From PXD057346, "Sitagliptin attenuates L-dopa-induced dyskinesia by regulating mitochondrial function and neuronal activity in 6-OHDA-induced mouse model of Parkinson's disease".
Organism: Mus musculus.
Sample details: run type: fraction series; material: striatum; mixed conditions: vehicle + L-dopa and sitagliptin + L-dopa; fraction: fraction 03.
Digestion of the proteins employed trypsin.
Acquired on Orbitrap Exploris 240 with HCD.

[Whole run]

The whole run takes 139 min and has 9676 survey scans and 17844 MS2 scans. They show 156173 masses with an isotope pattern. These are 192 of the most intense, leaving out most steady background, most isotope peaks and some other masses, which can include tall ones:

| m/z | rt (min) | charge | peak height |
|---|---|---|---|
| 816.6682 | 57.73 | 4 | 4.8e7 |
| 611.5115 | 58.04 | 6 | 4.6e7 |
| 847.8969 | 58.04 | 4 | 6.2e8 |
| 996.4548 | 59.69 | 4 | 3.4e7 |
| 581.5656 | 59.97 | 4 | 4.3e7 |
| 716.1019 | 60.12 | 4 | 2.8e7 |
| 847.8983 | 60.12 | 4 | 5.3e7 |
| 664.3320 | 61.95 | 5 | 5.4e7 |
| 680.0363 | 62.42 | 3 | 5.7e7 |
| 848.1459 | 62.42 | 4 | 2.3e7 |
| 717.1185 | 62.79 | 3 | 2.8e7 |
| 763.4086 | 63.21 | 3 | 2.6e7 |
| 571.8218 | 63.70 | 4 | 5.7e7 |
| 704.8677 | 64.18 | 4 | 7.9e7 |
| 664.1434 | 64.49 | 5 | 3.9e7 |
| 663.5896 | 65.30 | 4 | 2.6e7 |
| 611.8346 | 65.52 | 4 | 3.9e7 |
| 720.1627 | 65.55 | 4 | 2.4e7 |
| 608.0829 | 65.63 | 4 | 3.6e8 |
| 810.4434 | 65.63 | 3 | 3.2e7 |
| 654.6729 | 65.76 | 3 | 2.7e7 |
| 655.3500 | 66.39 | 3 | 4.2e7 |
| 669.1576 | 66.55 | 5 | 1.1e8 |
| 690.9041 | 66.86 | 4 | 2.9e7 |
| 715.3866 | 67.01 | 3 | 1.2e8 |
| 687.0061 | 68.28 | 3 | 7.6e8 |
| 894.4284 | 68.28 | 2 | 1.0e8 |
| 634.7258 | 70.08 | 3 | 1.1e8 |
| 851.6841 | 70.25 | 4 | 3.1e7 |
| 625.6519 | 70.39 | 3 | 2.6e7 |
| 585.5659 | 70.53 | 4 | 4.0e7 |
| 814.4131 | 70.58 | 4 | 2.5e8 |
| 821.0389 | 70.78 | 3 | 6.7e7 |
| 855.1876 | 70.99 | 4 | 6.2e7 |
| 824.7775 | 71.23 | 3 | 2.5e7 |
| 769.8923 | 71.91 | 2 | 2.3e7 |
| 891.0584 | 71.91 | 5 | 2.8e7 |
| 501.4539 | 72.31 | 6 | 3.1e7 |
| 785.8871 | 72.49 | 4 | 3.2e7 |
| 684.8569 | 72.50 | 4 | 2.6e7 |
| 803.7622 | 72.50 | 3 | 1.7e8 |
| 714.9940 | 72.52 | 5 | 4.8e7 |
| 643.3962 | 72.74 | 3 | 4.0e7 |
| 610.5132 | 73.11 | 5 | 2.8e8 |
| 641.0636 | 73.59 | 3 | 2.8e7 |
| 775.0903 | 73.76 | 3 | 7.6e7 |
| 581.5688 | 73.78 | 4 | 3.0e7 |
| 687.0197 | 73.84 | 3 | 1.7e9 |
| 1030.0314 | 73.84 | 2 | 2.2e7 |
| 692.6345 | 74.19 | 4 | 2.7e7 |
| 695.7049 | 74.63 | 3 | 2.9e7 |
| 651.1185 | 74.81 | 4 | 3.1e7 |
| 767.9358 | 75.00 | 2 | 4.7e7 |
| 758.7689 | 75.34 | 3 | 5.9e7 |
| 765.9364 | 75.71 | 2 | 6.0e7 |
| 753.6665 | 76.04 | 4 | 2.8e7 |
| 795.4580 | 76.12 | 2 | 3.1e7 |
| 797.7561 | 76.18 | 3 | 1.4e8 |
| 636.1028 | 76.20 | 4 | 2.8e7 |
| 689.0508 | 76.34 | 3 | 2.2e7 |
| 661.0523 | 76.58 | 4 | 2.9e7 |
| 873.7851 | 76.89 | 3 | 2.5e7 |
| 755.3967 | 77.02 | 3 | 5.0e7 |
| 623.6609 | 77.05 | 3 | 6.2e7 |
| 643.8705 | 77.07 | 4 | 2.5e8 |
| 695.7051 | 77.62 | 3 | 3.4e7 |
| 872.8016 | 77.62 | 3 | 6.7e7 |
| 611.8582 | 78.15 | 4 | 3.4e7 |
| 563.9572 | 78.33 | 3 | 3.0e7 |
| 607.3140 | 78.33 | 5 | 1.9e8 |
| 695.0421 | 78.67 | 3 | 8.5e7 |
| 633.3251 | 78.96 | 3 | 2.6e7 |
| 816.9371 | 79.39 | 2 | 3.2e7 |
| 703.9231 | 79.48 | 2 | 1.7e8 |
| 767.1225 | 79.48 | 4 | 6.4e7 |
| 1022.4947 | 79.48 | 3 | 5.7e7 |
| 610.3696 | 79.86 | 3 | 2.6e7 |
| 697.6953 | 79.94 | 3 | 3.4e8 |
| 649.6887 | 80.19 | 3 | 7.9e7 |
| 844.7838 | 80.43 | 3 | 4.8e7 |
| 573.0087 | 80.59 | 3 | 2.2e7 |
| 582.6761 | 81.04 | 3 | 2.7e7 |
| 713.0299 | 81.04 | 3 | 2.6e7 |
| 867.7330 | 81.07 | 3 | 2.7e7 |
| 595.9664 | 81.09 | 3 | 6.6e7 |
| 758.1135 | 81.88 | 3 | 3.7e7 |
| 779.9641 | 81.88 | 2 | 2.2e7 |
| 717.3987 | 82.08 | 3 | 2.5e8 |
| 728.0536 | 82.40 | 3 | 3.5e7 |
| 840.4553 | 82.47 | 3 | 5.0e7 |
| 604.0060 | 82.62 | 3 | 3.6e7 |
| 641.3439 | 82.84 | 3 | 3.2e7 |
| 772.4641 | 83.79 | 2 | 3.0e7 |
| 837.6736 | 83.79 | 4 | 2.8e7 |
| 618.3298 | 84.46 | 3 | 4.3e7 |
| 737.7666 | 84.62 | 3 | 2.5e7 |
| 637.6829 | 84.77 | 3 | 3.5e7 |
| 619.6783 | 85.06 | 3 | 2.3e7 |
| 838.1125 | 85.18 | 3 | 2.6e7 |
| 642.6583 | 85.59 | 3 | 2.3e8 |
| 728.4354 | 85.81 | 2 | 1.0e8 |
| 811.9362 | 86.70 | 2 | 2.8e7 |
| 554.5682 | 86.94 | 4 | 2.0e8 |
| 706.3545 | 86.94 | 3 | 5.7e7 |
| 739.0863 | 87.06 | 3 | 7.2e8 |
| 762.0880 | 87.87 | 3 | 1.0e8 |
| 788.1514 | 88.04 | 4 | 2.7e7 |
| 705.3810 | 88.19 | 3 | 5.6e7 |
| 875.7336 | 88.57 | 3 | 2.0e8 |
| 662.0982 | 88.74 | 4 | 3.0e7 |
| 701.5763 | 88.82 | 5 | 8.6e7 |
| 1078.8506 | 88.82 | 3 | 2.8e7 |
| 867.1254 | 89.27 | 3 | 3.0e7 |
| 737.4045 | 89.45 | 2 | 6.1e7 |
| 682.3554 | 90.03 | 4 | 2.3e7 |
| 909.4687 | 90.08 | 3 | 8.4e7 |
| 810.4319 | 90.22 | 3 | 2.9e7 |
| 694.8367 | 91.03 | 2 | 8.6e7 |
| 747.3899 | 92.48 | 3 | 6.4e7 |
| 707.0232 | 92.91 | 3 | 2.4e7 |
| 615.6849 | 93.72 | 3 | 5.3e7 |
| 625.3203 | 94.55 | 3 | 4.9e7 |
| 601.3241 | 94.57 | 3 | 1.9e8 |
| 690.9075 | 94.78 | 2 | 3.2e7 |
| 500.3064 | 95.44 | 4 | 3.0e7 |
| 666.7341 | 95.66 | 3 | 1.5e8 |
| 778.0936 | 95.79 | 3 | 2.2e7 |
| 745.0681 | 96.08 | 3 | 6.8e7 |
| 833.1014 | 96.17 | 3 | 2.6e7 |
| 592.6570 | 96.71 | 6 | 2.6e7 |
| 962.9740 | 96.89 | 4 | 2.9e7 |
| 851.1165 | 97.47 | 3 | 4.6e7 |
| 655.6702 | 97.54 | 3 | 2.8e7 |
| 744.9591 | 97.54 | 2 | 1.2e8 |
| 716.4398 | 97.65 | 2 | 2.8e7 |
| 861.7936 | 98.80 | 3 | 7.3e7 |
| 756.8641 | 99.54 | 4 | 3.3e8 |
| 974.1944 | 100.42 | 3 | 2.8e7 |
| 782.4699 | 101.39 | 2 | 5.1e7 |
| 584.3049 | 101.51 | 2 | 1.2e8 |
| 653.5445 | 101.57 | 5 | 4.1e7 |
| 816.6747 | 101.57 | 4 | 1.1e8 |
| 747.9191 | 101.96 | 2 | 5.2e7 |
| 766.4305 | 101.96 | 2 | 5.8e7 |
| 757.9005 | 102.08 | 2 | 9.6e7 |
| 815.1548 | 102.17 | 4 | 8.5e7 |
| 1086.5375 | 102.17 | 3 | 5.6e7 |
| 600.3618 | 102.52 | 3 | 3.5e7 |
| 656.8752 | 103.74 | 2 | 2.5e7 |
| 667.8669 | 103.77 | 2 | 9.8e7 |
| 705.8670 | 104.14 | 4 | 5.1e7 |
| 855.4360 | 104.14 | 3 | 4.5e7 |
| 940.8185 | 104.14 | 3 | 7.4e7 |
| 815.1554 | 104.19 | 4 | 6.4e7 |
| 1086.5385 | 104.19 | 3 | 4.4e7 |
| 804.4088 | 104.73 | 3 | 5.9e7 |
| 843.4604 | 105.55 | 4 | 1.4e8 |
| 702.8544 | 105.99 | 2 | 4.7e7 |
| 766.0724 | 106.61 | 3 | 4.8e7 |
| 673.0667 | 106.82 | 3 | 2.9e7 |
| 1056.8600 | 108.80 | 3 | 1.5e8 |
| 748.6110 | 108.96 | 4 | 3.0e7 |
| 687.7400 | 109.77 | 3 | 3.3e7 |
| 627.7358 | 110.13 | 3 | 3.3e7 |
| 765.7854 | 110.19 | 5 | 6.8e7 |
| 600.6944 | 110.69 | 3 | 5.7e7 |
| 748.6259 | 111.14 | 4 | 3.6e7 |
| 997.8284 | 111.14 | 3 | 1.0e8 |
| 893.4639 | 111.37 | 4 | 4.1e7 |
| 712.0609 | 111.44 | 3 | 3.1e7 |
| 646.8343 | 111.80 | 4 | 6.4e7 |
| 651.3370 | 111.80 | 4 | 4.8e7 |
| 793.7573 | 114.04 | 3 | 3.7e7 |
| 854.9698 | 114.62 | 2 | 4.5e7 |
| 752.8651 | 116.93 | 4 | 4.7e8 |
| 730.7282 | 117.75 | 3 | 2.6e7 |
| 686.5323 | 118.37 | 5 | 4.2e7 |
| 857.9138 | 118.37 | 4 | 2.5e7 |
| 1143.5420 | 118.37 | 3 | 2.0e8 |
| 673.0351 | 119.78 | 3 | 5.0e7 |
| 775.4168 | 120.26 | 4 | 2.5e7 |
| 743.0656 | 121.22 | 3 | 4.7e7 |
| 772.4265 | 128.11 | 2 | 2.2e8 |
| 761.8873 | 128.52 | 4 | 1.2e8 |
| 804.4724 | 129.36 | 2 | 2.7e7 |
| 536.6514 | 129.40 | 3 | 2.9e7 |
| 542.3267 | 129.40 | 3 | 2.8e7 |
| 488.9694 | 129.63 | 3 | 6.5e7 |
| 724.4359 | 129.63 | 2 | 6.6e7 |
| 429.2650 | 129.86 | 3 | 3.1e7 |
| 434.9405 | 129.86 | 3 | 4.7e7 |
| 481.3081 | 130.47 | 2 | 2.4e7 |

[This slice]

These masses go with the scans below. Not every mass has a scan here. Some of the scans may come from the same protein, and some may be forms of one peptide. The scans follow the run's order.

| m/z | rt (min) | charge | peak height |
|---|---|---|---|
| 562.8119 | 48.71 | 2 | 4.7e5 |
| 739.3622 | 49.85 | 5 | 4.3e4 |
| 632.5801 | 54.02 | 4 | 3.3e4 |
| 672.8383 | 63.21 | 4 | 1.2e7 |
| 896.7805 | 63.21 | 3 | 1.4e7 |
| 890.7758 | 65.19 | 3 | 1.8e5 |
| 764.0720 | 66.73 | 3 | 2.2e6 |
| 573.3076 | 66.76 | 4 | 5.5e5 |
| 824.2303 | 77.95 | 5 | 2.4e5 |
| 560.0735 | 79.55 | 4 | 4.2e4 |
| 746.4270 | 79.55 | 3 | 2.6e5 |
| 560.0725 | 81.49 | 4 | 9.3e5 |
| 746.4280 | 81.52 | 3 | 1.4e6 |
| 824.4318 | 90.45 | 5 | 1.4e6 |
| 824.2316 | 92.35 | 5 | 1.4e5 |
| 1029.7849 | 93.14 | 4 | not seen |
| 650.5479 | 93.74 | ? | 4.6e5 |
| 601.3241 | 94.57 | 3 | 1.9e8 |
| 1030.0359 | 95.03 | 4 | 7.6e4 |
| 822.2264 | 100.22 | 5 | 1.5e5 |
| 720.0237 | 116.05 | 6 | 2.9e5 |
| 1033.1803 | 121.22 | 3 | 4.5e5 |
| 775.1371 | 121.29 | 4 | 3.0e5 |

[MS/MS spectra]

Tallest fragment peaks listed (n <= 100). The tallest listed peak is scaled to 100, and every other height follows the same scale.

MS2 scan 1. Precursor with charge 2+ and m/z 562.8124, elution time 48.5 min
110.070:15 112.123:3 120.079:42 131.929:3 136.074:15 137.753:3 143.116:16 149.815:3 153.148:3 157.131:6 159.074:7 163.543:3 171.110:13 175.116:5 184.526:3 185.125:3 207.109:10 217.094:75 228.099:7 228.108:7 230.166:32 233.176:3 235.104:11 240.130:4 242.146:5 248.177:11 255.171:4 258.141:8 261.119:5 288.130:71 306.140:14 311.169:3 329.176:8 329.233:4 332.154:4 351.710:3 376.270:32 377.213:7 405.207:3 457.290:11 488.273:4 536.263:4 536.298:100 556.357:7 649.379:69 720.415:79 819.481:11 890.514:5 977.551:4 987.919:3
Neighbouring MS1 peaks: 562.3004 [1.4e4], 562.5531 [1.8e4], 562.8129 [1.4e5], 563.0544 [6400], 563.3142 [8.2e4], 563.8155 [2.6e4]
Peptide call: FSAVALC[Carbamidomethyl]K[TMT6plex], near certain, 99%
Matched peaks: imm F = 120.079 | int. AV-CO = 143.116 | int. AL-CO = 157.131 | int. SA = 159.074 | int. AV = 171.110 | int. AL = 185.125 | a_2 = 207.109 | b_2-H2O = 217.094 | cleaved tag = 230.166 | b_2 = 235.104 | int. SAV-H2O = 240.130 | int. AVA = 242.146 | int. SAV = 258.141 | b_3-H2O = 288.130 | b_3 = 306.140 | int. SAVA = 329.176 | y_1 = 376.270 | a_4 = 377.213 | b_4 = 405.207 | y_2 = 536.298 | y_3 = 649.379 | y_4 = 720.415 | y_5 = 819.481 | y_6 = 890.514 | y_7 = 977.551

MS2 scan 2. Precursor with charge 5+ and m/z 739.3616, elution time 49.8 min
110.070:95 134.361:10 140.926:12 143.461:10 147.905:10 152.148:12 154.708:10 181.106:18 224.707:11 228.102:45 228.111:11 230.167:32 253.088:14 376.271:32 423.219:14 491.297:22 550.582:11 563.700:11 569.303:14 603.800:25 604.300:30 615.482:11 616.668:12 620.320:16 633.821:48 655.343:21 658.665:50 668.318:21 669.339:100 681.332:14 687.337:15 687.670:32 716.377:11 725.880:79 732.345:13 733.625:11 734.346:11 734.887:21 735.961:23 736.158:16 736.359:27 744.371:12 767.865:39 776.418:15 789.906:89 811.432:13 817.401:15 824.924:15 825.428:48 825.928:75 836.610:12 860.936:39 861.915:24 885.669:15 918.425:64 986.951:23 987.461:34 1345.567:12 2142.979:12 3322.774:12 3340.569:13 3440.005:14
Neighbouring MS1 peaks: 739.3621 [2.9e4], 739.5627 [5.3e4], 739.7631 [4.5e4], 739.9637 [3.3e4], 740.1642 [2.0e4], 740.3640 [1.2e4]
Peptide call: [TMT6plex]-C[Carbamidomethyl]FEK[TMT6plex]NEAIQAAHDSVAQEGQC[Carbamidomethyl]RVDDK[TMT6plex], near certain, 99%
Matched peaks: imm H = 110.070 | cleaved tag = 230.167 | int. HD = 253.088 | y_1 = 376.271 | y_2 = 491.297 | b_5(2+) = 569.303 | y_8(2+) = 603.800 | y_8(2+) iso1 = 604.300 | b_6(2+) = 633.821 | y_9(2+) = 668.318 | b_7(2+) = 669.339 | b_14(3+) = 687.337 | b_14(3+) iso1 = 687.670 | b_8(2+) = 725.880 | y_10(2+) = 732.345 | precursor-NH3(5+) = 735.961 | precursor-NH3(5+) iso1 = 736.158 | precursor-NH3(5+) iso2 = 736.359 | y_11(2+) = 767.865 | b_9(2+) = 789.906 | y_12(2+) = 817.401 | b_10(2+) = 825.428 | b_10(2+) iso1 = 825.928 | b_11(2+) = 860.936 | y_14(2+) = 918.425 | y_15(2+) = 986.951 | y_15(2+) iso1 = 987.461

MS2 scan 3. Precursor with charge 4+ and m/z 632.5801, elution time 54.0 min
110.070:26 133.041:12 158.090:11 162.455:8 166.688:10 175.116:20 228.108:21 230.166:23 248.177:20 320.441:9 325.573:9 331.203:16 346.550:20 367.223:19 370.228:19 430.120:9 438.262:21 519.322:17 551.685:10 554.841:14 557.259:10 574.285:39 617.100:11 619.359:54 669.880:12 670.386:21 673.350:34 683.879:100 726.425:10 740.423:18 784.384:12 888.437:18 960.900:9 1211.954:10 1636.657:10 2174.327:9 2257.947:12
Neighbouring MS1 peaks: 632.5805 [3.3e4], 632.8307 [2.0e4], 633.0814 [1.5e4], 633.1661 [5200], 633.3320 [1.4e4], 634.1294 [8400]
Peptide call: [TMT6plex]-HALEK[TMT6plex]AEELC[Carbamidomethyl]SQVNEGVR, near certain, 99%
Matched peaks: imm H = 110.070 | imm C(cam) = 133.041 | y_1-NH3 = 158.090 | y_1 = 175.116 | cleaved tag = 230.166 | y_3 = 331.203 | b_5(3+) = 346.550 | b_1 = 367.223 | b_6(3+) = 370.228 | b_2 = 438.262 | b_5(2+) = 519.322 | b_6(2+) = 554.841 | y_5-NH3 = 557.259 | y_5 = 574.285 | b_7(2+) = 619.359 | y_6 = 673.350 | b_8(2+) = 683.879 | b_9(2+) = 740.423 | y_7-NH3 = 784.384 | y_8 = 888.437

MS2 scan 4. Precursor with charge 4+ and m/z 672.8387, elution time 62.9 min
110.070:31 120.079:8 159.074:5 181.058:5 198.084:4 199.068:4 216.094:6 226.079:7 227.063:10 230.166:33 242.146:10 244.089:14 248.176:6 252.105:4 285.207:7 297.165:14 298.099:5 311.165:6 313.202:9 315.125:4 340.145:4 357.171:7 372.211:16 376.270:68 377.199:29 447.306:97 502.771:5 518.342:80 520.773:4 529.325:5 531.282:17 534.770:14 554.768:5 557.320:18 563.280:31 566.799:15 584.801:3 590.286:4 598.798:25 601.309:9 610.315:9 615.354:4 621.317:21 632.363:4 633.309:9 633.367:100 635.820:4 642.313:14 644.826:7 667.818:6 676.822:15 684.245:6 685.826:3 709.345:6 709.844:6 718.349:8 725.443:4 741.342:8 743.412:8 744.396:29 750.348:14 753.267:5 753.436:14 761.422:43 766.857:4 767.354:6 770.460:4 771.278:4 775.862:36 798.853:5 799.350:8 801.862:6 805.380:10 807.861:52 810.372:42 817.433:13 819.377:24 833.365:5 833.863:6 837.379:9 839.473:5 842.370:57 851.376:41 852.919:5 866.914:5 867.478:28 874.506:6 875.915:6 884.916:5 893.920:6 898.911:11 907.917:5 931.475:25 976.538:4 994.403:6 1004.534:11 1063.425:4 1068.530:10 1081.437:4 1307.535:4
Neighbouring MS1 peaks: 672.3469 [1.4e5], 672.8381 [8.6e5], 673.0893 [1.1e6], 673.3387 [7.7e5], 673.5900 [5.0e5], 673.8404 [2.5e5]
Peptide call: [TMT6plex]-M[Oxidation]PFPVNHGASSEDSLLQDAAK[TMT6plex], near certain, 99%
Matched peaks: imm H = 110.070 | imm F = 120.079 | int. AS = 159.074 | int. GAS-H2O = 198.084 | int. GAS = 216.094 | cleaved tag = 230.166 | int. LQ = 242.146 | int. QD = 244.089 | int. NH = 252.105 | int. PVN = 311.165 | int. QDA = 315.125 | int. LQD = 357.171 | y_5-H2O(2+) = 372.211 | y_1 = 376.270 | b_1 = 377.199 | y_2 = 447.306 | y_3 = 518.342 | b_7(2+) = 534.770 | b_8-NH3(2+) = 554.768 | b_3-CH4SO = 557.320 | b_8(2+) = 563.280 | b_9-NH3(2+) = 590.286 | b_9(2+) = 598.798 | y_4-H2O = 615.354 | b_3 = 621.317 | b_10-H2O(2+) = 633.309 | y_4 = 633.367 | b_10(2+) = 642.313 | b_11-H2O(2+) = 676.822 | b_11(2+) = 685.826 | b_12-H2O(2+) = 741.342 | y_5-H2O = 743.412 | y_5-NH3 = 744.396 | b_12(2+) = 750.348 | b_5-CH4SO = 753.436 | y_5 = 761.422 | b_13-H2O(2+) = 798.853 | b_13-NH3(2+) = 799.350 | b_13(2+) = 807.861 | b_5 = 817.433 | b_14-H2O(2+) = 842.370 | b_14(2+) = 851.376 | b_6-CH4SO = 867.478 | y_6 = 874.506 | b_15-H2O(2+) = 898.911 | b_15(2+) = 907.917 | b_6 = 931.475 | b_7-CH4SO = 1004.534 | b_7 = 1068.530

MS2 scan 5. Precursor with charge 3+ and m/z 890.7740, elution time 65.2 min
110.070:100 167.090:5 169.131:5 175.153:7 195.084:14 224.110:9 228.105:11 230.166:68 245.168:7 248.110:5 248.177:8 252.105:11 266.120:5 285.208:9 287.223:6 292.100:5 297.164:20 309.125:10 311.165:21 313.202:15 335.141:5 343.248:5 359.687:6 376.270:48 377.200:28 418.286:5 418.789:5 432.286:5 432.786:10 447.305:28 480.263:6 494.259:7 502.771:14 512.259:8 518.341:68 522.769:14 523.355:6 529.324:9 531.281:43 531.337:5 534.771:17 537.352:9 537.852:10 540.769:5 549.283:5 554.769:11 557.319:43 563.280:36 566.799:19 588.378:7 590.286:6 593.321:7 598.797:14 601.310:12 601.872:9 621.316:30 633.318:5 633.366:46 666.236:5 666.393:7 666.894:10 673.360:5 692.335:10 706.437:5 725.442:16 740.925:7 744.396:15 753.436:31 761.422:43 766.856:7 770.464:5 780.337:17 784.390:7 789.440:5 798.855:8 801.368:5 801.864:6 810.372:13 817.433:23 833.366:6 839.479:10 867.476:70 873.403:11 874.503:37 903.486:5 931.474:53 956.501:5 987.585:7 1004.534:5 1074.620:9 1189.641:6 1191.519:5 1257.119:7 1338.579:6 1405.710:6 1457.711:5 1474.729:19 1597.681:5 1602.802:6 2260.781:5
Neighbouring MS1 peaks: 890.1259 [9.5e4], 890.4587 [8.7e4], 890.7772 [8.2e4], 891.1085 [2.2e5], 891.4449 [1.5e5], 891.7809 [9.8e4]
Relative to scan 4, the neutral mass is about 18.03 Da lighter. Shared peaks include scan 4's b_8(2+), b_9(2+), y_1, y_2, y_3, y_4, y_5 and y_6. Moved by the same mass, divided by the ion's charge: scan 4's b_13(2+) to 798.855.
Peptide call: [TMT6plex]-M[Oxidation]PFPVNHGAS[Dehydrated]SEDSLLQDAAK[TMT6plex], very likely, 85%
Matched peaks: imm H = 110.070 | int. HG-CO = 167.090 | int. HG = 195.084 | int. NH-CO = 224.110 | cleaved tag = 230.166 | int. NH = 252.105 | int. HGA = 266.120 | int. NHG = 309.125 | int. PVN = 311.165 | int. HGAS[Dehydrated] = 335.141 | y_1 = 376.270 | b_1 = 377.200 | y_2 = 447.305 | y_3 = 518.341 | b_7(2+) = 534.771 | b_8-NH3(2+) = 554.769 | b_3-CH4SO = 557.319 | b_8(2+) = 563.280 | b_9-NH3(2+) = 590.286 | a_3 = 593.321 | b_9(2+) = 598.797 | b_3 = 621.316 | y_4 = 633.366 | int. PFPVNH = 692.335 | y_5-NH3 = 744.396 | b_5-CH4SO = 753.436 | y_5 = 761.422 | a_5 = 789.440 | b_13(2+) = 798.855 | b_5 = 817.433 | b_14-H2O(2+) = 833.366 | b_6-CH4SO = 867.476 | y_6 = 874.503 | a_6 = 903.486 | b_6 = 931.474 | y_7 = 987.585 | b_7-CH4SO = 1004.534 | y_8 = 1074.620 | y_9 = 1189.641 | y_11 = 1405.710 | y_12-NH3 = 1457.711 | y_12 = 1474.729 | y_14 = 1602.802

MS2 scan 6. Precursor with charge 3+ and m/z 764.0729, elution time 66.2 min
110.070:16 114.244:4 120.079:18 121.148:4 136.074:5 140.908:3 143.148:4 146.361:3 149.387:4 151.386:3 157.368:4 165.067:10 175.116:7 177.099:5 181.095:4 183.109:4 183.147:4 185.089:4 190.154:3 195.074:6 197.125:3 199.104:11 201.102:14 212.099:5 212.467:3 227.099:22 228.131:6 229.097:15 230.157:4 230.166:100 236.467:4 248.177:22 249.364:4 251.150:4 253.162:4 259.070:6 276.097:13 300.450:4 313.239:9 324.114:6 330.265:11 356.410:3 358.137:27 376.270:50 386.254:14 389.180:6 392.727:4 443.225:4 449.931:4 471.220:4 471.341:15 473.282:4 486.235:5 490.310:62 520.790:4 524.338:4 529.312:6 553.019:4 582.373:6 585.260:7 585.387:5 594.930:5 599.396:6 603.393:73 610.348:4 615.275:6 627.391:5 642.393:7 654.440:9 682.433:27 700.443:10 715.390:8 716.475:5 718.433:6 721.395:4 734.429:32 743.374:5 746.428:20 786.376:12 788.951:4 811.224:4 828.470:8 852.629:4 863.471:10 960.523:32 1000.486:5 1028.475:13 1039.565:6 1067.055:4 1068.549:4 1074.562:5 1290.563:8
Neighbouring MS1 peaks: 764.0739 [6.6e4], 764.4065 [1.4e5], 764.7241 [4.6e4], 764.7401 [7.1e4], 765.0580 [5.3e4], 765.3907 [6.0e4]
Peptide call: M[Oxidation]QLK[TMT6plex]PMEINPEMLNK[TMT6plex], near certain, 99%
Matched peaks: b_2-CH4SO = 212.099 | cleaved tag = 230.166 | b_2-NH3 = 259.070 | b_2 = 276.097 | int. PME = 358.137 | y_1 = 376.270 | b_3 = 389.180 | int. PMEI = 471.220 | y_2-NH3 = 473.282 | y_2 = 490.310 | int. PMEIN = 585.260 | int. QLK[TMT6plex] = 599.396 | y_3 = 603.393 | b_4-CH4SO = 682.433 | int. K[TMT6plex]PME = 715.390 | a_4 = 718.433 | y_4 = 734.429 | b_4 = 746.428 | y_5 = 863.471 | y_6 = 960.523 | b_7-CH4SO = 1039.565 | y_7 = 1074.562

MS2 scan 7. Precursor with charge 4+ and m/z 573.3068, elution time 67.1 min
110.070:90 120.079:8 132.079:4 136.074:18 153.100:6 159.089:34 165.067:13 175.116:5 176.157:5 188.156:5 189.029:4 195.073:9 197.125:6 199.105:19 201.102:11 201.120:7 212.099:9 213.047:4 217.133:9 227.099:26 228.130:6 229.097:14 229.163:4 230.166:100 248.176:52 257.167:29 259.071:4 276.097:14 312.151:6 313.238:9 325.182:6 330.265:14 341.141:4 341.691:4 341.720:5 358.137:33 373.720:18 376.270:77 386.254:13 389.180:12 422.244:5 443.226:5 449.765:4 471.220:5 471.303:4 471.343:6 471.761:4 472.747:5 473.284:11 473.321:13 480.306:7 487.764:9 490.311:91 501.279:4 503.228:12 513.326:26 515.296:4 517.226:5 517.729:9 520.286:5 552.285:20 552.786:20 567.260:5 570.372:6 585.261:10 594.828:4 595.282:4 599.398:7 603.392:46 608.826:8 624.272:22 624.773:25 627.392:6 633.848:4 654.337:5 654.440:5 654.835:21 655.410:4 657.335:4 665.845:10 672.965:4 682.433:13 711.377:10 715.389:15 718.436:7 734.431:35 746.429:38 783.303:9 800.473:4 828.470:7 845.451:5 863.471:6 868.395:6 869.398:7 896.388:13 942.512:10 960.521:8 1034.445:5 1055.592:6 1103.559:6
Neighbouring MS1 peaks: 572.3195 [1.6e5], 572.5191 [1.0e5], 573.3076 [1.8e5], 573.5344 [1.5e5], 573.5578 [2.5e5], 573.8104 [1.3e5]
Same neutral mass as scan 6, in a different charge state. The peaks in common include scan 6's b_3, b_4, y_1, y_2, y_3, y_4, y_5 and y_6.
Peptide call: M[Oxidation]QLK[TMT6plex]PMEINPEMLNK[TMT6plex], near certain, 99%
Matched peaks: b_2-CH4SO = 212.099 | cleaved tag = 230.166 | b_2-NH3 = 259.071 | b_2 = 276.097 | b_3-CH4SO = 325.182 | int. NPE = 341.141 | int. PME = 358.137 | b_4(2+) = 373.720 | y_1 = 376.270 | b_3 = 389.180 | b_5(2+) = 422.244 | int. PMEI = 471.220 | y_6-H2O(2+) = 471.761 | y_2-NH3 = 473.284 | b_6(2+) = 487.764 | y_2 = 490.311 | b_7(2+) = 552.285 | b_7(2+) iso1 = 552.786 | int. PMEIN = 585.261 | int. QLK[TMT6plex] = 599.398 | y_3 = 603.392 | b_8(2+) = 608.826 | b_9-NH3(2+) = 657.335 | b_9(2+) = 665.845 | b_4-CH4SO = 682.433 | int. K[TMT6plex]PME = 715.389 | a_4 = 718.436 | y_4 = 734.431 | b_4 = 746.429 | y_5 = 863.471 | y_6-H2O = 942.512 | y_6 = 960.521 | b_7 = 1103.559

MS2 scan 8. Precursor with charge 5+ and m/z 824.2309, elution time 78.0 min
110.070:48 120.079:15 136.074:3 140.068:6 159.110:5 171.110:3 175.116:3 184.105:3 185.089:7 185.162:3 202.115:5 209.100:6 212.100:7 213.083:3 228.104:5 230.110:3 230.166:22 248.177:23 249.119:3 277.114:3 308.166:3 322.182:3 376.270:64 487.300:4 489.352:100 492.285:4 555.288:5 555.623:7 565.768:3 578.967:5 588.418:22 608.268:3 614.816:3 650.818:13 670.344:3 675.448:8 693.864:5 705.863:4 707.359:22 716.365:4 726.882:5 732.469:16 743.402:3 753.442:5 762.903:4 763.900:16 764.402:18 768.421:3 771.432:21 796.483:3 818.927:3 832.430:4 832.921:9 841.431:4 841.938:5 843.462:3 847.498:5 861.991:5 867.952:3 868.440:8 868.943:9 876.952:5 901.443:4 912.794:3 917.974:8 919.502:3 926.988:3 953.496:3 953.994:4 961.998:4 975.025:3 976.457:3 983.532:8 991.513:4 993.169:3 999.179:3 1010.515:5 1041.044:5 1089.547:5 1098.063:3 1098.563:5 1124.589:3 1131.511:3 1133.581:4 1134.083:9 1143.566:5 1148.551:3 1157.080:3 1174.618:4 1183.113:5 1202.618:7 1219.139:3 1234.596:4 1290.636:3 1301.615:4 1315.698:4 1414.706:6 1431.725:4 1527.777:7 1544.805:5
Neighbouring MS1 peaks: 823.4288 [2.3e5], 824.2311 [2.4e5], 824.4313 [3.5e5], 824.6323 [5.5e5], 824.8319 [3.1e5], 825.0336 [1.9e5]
Peptide call: [TMT6plex]-QTIGNSC[Carbamidomethyl]GTIGLIHAVANN[Deamidated]QDK[TMT6plex]LEFEDGSVLK[TMT6plex], very likely, 85% / [TMT6plex]-QTIGNSC[Carbamidomethyl]GTIGLIHAVAN[Deamidated]NQDK[TMT6plex]LEFEDGSVLK[TMT6plex], long shot, 10%
Same sequence; the site is what is uncertain.
Matched peaks under the best match: imm H = 110.070 | imm F = 120.079 | int. IG = 171.110 | int. HA = 209.100 | cleaved tag = 230.166 | int. EF-CO = 249.119 | int. EF = 277.114 | int. HAV = 308.166 | int. IHA = 322.182 | y_1 = 376.270 | y_2 = 489.352 | y_3 = 588.418 | y_4 = 675.448 | int. N[Deamidated]QDK[TMT6plex] = 716.365 | y_5 = 732.469 | b_14-H2O(2+) = 832.430 | b_14-NH3(2+) = 832.921 | b_14(2+) = 841.431 | b_14(2+) iso1 = 841.938 | y_6 = 847.498 | y_11(2+) = 861.991 | b_15-H2O(2+) = 867.952 | b_15-NH3(2+) = 868.440 | b_15-NH3(2+) iso1 = 868.943 | b_15(2+) = 876.952 | b_16-NH3(2+) = 917.974 | y_12(2+) = 919.502 | b_17-NH3(2+) = 953.496 | b_17-NH3(2+) iso1 = 953.994 | b_17(2+) = 961.998 | y_13-NH3(2+) = 975.025 | y_13(2+) = 983.532 | b_18-NH3(2+) = 1010.515 | y_14(2+) = 1041.044 | y_15-NH3(2+) = 1089.547 | y_15(2+) = 1098.063 | y_15(2+) iso1 = 1098.563 | b_9-NH3 = 1131.511 | y_16(2+) = 1133.581 | y_16(2+) iso1 = 1134.083 | y_17(2+) = 1183.113 | b_11-NH3 = 1301.615 | b_12-NH3 = 1414.706 | b_12 = 1431.725 | b_13-NH3 = 1527.777 | b_13 = 1544.805

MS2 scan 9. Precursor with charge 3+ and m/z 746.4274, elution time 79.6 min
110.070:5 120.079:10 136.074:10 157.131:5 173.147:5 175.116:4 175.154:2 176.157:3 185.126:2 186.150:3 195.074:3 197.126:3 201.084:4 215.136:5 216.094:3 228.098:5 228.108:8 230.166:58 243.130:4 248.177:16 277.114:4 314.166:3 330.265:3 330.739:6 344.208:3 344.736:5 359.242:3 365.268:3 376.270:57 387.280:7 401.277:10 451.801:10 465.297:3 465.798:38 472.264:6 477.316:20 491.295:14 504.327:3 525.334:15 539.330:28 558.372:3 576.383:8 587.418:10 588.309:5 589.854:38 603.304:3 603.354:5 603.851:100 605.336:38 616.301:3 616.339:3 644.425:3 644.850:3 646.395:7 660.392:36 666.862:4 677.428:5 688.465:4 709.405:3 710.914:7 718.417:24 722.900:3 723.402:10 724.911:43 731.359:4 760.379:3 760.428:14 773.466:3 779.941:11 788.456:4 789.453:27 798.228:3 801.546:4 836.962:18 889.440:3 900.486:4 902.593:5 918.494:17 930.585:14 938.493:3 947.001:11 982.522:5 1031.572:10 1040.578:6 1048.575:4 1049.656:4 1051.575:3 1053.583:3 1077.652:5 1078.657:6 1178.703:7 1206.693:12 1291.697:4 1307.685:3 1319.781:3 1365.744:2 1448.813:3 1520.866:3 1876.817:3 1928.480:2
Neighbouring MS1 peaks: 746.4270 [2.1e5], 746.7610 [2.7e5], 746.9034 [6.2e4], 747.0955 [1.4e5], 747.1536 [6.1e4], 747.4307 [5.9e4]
Peptide call: [TMT6plex]-K[TMT6plex]TLEFELEALNDK[TMT6plex], near certain, 99%
Matched peaks: imm F = 120.079 | int. AL-CO = 157.131 | int. AL = 185.126 | int. TL-H2O = 197.126 | int. EA = 201.084 | int. TL = 215.136 | cleaved tag = 230.166 | int. LE = 243.130 | int. EF = 277.114 | int. LEA = 314.166 | b_2(2+) = 344.736 | y_1-NH3 = 359.242 | y_1 = 376.270 | b_3(2+) = 401.277 | b_4(2+) = 465.798 | y_2 = 491.295 | b_5(2+) = 539.330 | b_1 = 587.418 | y_3-NH3 = 588.309 | b_6(2+) = 603.851 | y_3 = 605.336 | b_7(2+) = 660.392 | b_2 = 688.465 | y_4 = 718.417 | b_8(2+) = 724.911 | b_9(2+) = 760.428 | y_5 = 789.453 | b_3 = 801.546 | y_6-H2O = 900.486 | a_4 = 902.593 | y_6 = 918.494 | b_4 = 930.585 | y_7 = 1031.572 | a_5 = 1049.656 | b_5 = 1077.652 | b_5 iso1 = 1078.657 | a_6 = 1178.703 | b_6 = 1206.693 | y_9 = 1307.685 | b_7 = 1319.781 | b_8 = 1448.813

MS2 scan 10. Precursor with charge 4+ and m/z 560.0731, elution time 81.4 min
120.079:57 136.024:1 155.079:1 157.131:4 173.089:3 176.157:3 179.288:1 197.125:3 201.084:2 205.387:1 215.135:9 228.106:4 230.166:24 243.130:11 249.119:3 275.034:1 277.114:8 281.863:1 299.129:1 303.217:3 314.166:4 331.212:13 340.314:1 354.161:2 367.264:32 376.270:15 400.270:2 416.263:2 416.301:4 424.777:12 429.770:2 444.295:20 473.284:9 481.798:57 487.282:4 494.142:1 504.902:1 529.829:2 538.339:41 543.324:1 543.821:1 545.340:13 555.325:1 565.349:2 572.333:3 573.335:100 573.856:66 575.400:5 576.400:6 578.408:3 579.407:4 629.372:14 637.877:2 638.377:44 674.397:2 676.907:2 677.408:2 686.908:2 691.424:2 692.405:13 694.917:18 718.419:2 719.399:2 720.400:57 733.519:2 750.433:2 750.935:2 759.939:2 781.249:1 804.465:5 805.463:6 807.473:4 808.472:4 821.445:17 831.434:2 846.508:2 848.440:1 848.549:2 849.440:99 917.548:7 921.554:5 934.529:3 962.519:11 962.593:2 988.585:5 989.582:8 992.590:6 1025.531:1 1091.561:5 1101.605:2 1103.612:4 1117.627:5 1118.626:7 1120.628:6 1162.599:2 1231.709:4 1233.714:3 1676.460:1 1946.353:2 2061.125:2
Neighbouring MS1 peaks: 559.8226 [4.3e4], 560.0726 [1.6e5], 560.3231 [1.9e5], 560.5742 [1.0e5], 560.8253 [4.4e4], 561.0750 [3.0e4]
Peptide call: [TMT6plex]-TLEFELEALNDK[TMT6plex]K[TMT6plex], near certain, 99%
Matched peaks: imm F = 120.079 | int. EA-CO = 173.089 | int. EA = 201.084 | int. LE-CO = 215.135 | cleaved tag = 230.166 | int. LE = 243.130 | int. EF-CO = 249.119 | int. EF = 277.114 | a_1 = 303.217 | int. LEA = 314.166 | b_1 = 331.212 | y_2(2+) = 367.264 | y_1 = 376.270 | y_3-NH3(2+) = 416.263 | a_2 = 416.301 | y_3(2+) = 424.777 | b_2 = 444.295 | y_4-NH3(2+) = 473.284 | y_4(2+) = 481.798 | y_5-NH3(2+) = 529.829 | y_5(2+) = 538.339 | a_3 = 545.340 | b_3-H2O = 555.325 | y_6-NH3(2+) = 565.349 | b_3 = 573.335 | y_6(2+) = 573.856 | y_7-H2O(2+) = 629.372 | y_7(2+) = 638.377 | a_4 = 692.405 | y_8(2+) = 694.917 | b_4 = 720.400 | y_2 = 733.519 | y_9-H2O(2+) = 750.433 | y_9-H2O(2+) iso1 = 750.935 | a_5 = 821.445 | b_5-H2O = 831.434 | y_3 = 848.549 | b_5 = 849.440 | a_6 = 934.529 | b_6 = 962.519 | y_4 = 962.593 | b_7 = 1091.561 | b_8 = 1162.599

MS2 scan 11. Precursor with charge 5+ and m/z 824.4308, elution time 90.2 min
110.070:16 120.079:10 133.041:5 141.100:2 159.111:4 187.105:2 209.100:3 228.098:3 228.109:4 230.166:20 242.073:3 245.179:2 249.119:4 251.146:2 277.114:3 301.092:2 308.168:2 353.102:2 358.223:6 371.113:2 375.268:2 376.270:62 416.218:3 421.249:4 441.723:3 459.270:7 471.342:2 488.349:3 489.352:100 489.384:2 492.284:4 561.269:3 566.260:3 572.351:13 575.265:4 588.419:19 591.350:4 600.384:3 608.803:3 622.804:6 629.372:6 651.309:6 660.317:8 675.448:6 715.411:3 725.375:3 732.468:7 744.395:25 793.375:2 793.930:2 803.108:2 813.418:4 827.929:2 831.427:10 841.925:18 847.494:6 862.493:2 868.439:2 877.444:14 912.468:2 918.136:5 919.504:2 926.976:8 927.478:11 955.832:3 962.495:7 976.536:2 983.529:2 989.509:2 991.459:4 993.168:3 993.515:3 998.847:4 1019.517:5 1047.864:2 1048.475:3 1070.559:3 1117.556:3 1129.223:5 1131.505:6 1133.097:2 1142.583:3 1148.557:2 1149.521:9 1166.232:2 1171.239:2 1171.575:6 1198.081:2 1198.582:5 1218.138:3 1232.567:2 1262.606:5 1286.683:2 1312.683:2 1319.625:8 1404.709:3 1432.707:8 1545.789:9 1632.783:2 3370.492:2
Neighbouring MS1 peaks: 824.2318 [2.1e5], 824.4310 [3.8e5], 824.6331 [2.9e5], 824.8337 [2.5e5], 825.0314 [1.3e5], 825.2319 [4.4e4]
Peptide call: [TMT6plex]-QTIGN[Deamidated]SC[Carbamidomethyl]GTIGLIHAVANNQDK[TMT6plex]LEFEDGSVLK[TMT6plex] at M+1, very likely, 90%
Matched peaks: imm H = 110.070 | imm F = 120.079 | imm C(cam) = 133.041 | int. SV-CO = 159.111 | int. SV = 187.105 | int. HA = 209.100 | cleaved tag = 230.166 | y_2(2+) = 245.179 | int. EF-CO = 249.119 | int. IH = 251.146 | int. EF = 277.114 | int. HAV = 308.168 | b_1 = 358.223 | y_1 = 376.270 | int. GLIH = 421.249 | b_2 = 459.270 | y_2-H2O = 471.342 | y_2 = 489.352 | b_3 = 572.351 | y_3 = 588.419 | int. K[TMT6plex]LE = 600.384 | b_4 = 629.372 | y_4 = 675.448 | int. DK[TMT6plex]LE = 715.411 | y_5 = 732.468 | b_5 = 744.395 | b_6-H2O = 813.418 | b_6 = 831.427 | b_14(2+) = 841.925 | y_6 = 847.494 | b_15-H2O(2+) = 868.439 | b_15(2+) = 877.444 | b_22(3+) = 918.136 | y_12(2+) = 919.504 | b_16(2+) = 926.976 | b_16(2+) iso1 = 927.478 | b_23(3+) = 955.832 | b_17(2+) = 962.495 | y_7 = 976.536 | y_13(2+) = 983.529 | b_7 = 991.459 | b_24(3+) = 998.847 | b_18(2+) = 1019.517 | b_25(3+) = 1047.864 | b_8 = 1048.475 | b_27(3+) = 1129.223 | b_9-H2O = 1131.505 | y_16(2+) = 1133.097 | b_9 = 1149.521 | b_21(2+) = 1198.081 | b_21(2+) iso1 = 1198.582 | y_18(2+) = 1218.138 | b_10 = 1262.606 | y_19(2+) = 1286.683 | b_11 = 1319.625 | a_12 = 1404.709 | b_12 = 1432.707 | b_13 = 1545.789

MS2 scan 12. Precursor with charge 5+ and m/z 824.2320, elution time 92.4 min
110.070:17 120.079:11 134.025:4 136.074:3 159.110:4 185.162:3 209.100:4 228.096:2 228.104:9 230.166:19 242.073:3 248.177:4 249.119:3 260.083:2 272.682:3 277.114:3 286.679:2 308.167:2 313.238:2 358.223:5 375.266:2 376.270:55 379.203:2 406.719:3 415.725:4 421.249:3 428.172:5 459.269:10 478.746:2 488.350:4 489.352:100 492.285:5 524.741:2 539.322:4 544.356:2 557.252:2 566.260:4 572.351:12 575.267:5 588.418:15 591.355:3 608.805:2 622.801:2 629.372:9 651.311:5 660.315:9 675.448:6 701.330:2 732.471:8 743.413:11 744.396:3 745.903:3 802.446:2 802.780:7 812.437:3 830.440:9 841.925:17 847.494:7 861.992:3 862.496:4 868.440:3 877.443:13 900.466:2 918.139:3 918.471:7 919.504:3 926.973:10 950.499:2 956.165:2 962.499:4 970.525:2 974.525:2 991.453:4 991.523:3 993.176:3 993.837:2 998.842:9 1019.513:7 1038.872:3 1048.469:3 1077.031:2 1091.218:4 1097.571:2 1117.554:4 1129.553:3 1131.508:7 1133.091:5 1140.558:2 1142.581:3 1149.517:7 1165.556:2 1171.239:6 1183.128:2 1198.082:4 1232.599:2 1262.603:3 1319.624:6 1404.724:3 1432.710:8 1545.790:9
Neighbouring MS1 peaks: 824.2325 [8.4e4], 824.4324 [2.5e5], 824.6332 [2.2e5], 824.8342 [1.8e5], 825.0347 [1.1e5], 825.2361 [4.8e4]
Peptide call: no confident match

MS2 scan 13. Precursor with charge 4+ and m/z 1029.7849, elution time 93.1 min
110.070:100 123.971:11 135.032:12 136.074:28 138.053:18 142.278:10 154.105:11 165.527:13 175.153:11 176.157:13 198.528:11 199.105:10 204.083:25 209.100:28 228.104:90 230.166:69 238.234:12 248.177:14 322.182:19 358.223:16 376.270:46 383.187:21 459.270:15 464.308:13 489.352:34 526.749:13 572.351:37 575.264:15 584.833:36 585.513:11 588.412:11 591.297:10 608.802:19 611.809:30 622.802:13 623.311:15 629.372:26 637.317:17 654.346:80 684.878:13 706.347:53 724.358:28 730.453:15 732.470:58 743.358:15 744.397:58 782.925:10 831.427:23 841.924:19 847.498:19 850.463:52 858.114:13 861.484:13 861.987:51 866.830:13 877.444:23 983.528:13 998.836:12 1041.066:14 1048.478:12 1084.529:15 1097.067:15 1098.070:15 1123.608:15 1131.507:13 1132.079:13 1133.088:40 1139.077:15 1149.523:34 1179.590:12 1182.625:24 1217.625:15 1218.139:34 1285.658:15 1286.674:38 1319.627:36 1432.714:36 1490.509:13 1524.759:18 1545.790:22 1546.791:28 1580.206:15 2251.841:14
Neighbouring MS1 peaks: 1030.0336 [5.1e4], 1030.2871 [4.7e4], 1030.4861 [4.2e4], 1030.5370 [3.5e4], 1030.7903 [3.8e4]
Compared with scan 8, the neutral mass is about 1.01 Da lighter. The peaks in common include that scan's y_1, y_2, y_3, y_5, y_6, y_11(2+) and y_13(2+). Moved by the same mass, divided by the ion's charge: that scan's y_16(2+) to 1133.088, y_17(2+) to 1182.625.
Peptide call: [TMT6plex]-QTIGNSC[Carbamidomethyl]GTIGLIHAVANNQDK[TMT6plex]LEFEDGSVLK[TMT6plex], very likely, 90%
Matched peaks: imm H = 110.070 | cleaved tag = 230.166 | int. IHA = 322.182 | b_1 = 358.223 | y_1 = 376.270 | b_2 = 459.270 | y_2 = 489.352 | b_3 = 572.351 | y_3 = 588.412 | b_4 = 629.372 | y_5 = 732.470 | y_6 = 847.498 | y_19(3+) = 858.114 | y_11(2+) = 861.987 | y_13(2+) = 983.528 | y_8 = 1123.608 | b_9-NH3 = 1131.507 | y_16(2+) = 1133.088 | y_17(2+) = 1182.625 | y_18(2+) = 1218.139 | y_19(2+) = 1286.674

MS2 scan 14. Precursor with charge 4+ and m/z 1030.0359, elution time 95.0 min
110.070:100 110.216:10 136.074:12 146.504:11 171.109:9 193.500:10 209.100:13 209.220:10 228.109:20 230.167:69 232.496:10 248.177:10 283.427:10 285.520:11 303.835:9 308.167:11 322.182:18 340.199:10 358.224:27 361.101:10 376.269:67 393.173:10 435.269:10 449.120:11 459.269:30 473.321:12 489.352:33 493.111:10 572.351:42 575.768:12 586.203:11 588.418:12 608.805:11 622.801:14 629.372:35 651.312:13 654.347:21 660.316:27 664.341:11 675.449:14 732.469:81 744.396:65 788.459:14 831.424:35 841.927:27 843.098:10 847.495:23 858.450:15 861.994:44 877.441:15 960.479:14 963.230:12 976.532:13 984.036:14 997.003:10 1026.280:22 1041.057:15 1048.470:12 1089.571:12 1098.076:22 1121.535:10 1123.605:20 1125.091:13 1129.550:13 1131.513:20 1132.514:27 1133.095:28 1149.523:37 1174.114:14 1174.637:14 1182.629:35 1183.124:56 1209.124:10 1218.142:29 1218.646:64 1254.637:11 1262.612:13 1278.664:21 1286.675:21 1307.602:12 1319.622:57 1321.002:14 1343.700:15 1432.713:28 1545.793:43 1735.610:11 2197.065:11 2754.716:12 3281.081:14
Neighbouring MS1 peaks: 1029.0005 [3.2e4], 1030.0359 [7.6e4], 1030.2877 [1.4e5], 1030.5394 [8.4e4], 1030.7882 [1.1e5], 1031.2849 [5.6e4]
Same neutral mass as scan 8, at another charge, but 17 min later. A modification may sit on another residue here, which would move the fragments between the two sites. Recurring here: scan 8's y_1, y_2, y_3, y_4, y_5, y_6 and y_11(2+).
Peptide call: [TMT6plex]-QTIGN[Deamidated]SC[Carbamidomethyl]GTIGLIHAVANNQDK[TMT6plex]LEFEDGSVLK[TMT6plex], near certain, 99%
Matched peaks: imm H = 110.070 | int. IG = 171.109 | int. HA = 209.100 | cleaved tag = 230.167 | int. HAV = 308.167 | int. IHA = 322.182 | b_1 = 358.224 | y_1 = 376.269 | b_2 = 459.269 | y_2 = 489.352 | b_3 = 572.351 | y_3 = 588.418 | b_4 = 629.372 | y_4 = 675.449 | y_5 = 732.469 | b_5 = 744.396 | b_6 = 831.424 | b_14(2+) = 841.927 | y_6 = 847.495 | y_11(2+) = 861.994 | b_15(2+) = 877.441 | y_7 = 976.532 | b_8 = 1048.470 | a_9 = 1121.535 | y_8 = 1123.605 | b_9-H2O = 1131.513 | b_9-H2O iso1 = 1132.514 | y_16(2+) = 1133.095 | b_9 = 1149.523 | y_17-NH3(2+) = 1174.114 | y_17(2+) = 1182.629 | y_17(2+) iso1 = 1183.124 | y_18(2+) = 1218.142 | y_18(2+) iso1 = 1218.646 | b_10 = 1262.612 | y_19(2+) = 1286.675 | b_11 = 1319.622 | b_12 = 1432.713 | b_13 = 1545.793

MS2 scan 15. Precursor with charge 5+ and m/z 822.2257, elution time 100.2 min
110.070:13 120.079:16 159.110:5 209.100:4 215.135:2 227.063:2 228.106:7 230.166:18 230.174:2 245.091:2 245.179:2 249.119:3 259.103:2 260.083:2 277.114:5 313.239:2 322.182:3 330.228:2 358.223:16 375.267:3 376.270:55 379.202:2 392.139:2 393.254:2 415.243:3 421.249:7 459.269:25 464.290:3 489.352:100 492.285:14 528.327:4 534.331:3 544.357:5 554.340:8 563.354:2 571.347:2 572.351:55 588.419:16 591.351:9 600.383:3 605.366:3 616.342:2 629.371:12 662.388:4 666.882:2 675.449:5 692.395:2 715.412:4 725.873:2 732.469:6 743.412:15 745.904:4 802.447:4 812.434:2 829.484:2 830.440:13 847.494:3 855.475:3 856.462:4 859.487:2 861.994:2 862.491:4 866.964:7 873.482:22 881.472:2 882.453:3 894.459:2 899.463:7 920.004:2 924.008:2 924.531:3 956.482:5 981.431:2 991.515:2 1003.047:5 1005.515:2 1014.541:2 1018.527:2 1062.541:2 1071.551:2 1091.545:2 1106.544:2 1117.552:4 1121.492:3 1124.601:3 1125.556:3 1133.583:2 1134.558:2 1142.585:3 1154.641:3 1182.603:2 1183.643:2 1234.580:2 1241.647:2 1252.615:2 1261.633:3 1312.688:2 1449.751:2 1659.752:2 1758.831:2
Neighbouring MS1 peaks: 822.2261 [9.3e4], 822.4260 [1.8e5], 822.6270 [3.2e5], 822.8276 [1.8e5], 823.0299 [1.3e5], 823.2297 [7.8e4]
Peptide call: no peptide assigned

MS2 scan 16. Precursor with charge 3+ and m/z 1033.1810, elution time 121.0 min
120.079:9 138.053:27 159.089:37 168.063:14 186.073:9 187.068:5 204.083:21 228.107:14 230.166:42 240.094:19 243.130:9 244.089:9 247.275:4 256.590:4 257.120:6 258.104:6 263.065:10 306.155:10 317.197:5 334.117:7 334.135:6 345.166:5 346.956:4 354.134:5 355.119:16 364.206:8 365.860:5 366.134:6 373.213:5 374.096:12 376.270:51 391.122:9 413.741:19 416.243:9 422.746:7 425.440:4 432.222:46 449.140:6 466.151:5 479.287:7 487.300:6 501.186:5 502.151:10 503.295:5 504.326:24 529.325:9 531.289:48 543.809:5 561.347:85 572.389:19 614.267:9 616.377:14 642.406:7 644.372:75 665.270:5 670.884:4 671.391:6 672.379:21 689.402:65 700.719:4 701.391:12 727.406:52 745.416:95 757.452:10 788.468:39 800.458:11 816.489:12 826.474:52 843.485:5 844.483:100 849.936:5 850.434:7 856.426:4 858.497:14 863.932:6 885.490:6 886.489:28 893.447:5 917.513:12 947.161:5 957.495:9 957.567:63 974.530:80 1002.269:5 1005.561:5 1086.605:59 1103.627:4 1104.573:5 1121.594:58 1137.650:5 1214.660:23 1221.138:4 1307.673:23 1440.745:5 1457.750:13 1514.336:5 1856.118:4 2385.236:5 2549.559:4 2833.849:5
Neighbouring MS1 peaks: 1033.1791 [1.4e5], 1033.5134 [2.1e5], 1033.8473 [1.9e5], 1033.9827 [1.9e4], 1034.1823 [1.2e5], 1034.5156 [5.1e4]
Peptide call: [TMT6plex]-SDVITVLEQQDM[Oxidation]WWFGEVQGQK[TMT6plex], near certain, 99%
Matched peaks: imm F = 120.079 | imm W = 159.089 | int. GE = 187.068 | cleaved tag = 230.166 | int. EQ-H2O = 240.094 | int. LE = 243.130 | int. QD = 244.089 | int. QQ = 257.120 | int. EQ = 258.104 | int. DM[Oxidation] = 263.065 | b_1 = 317.197 | int. M[Oxidation]W = 334.117 | int. FGE = 334.135 | y_1 = 376.270 | int. QDM[Oxidation] = 391.122 | b_2 = 432.222 | int. DM[Oxidation]W = 449.140 | y_2-NH3 = 487.300 | int. EQQD = 501.186 | a_3 = 503.295 | y_2 = 504.326 | b_3 = 531.289 | y_3 = 561.347 | a_4 = 616.377 | b_4 = 644.372 | y_4-H2O = 671.391 | y_4-NH3 = 672.379 | y_4 = 689.402 | b_5-H2O = 727.406 | b_5 = 745.416 | y_5 = 788.468 | a_6 = 816.489 | b_6-H2O = 826.474 | b_6 = 844.483 | y_6 = 917.513 | b_7 = 957.567 | y_7 = 974.530 | b_8 = 1086.605 | y_8-NH3 = 1104.573 | y_8 = 1121.594 | b_9 = 1214.660 | y_9 = 1307.673 | b_11 = 1457.750

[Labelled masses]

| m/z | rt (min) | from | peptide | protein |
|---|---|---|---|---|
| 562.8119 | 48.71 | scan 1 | FSAVALC[Carbamidomethyl]K[TMT6plex] | Uchl1 |
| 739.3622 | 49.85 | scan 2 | [TMT6plex]-C[Carbamidomethyl]FEK[TMT6plex]NEAIQAAHDSVAQEGQC[Carbamidomethyl]RVDDK[TMT6plex] | Uchl1 |
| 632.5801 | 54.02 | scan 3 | [TMT6plex]-HALEK[TMT6plex]AEELC[Carbamidomethyl]SQVNEGVR | Itsn1 |
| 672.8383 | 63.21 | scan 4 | [TMT6plex]-M[Oxidation]PFPVNHGASSEDSLLQDAAK[TMT6plex] | Uchl1 |
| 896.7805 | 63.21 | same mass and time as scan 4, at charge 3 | [TMT6plex]-M[Oxidation]PFPVNHGASSEDSLLQDAAK[TMT6plex] | Uchl1 |
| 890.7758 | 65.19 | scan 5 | [TMT6plex]-M[Oxidation]PFPVNHGAS[Dehydrated]SEDSLLQDAAK[TMT6plex] | Uchl1 |
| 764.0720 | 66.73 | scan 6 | M[Oxidation]QLK[TMT6plex]PMEINPEMLNK[TMT6plex] | Uchl1 |
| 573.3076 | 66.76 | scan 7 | M[Oxidation]QLK[TMT6plex]PMEINPEMLNK[TMT6plex] | Uchl1 |
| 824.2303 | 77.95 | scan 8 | [TMT6plex]-QTIGNSC[Carbamidomethyl]GTIGLIHAVANN[Deamidated]QDK[TMT6plex]LEFEDGSVLK[TMT6plex] (site uncertain) | Uchl1 |
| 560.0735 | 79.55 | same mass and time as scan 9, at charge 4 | [TMT6plex]-K[TMT6plex]TLEFELEALNDK[TMT6plex] | Itsn1 |
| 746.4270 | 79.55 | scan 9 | [TMT6plex]-K[TMT6plex]TLEFELEALNDK[TMT6plex] | Itsn1 |
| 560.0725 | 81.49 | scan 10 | [TMT6plex]-TLEFELEALNDK[TMT6plex]K[TMT6plex] | Itsn1 |
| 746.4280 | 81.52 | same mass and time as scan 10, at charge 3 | [TMT6plex]-TLEFELEALNDK[TMT6plex]K[TMT6plex] | Itsn1 |
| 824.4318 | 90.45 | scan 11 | [TMT6plex]-QTIGN[Deamidated]SC[Carbamidomethyl]GTIGLIHAVANNQDK[TMT6plex]LEFEDGSVLK[TMT6plex] at M+1 | Uchl1 |
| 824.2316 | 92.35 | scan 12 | not assigned | - |
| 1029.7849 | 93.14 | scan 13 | [TMT6plex]-QTIGNSC[Carbamidomethyl]GTIGLIHAVANNQDK[TMT6plex]LEFEDGSVLK[TMT6plex] | Uchl1 |
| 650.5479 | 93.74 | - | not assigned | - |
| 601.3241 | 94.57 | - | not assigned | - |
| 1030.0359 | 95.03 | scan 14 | [TMT6plex]-QTIGN[Deamidated]SC[Carbamidomethyl]GTIGLIHAVANNQDK[TMT6plex]LEFEDGSVLK[TMT6plex] | Uchl1 |
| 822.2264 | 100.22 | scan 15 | not assigned | - |
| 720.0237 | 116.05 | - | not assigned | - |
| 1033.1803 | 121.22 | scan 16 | [TMT6plex]-SDVITVLEQQDM[Oxidation]WWFGEVQGQK[TMT6plex] | Itsn1 |
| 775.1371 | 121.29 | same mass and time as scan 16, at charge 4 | [TMT6plex]-SDVITVLEQQDM[Oxidation]WWFGEVQGQK[TMT6plex] | Itsn1 |

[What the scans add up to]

- Scans 1, 2, 4, 5, 6, 7, 8, 11, 13 and 14: 5 peptides of Ubiquitin carboxyl-terminal hydrolase isozyme L1 (Uchl1, Q9R0P9). These scans cover residues 1-15, 84-115, 132-157, 179-199 and 214-221 of its 223 residues.
- Scans 3, 9, 10 and 16: 4 peptides of Intersectin-1 (Itsn1, Q9Z0R4). These scans cover residues 475-488, 930-951 and 1401-1418 of its 1714 residues.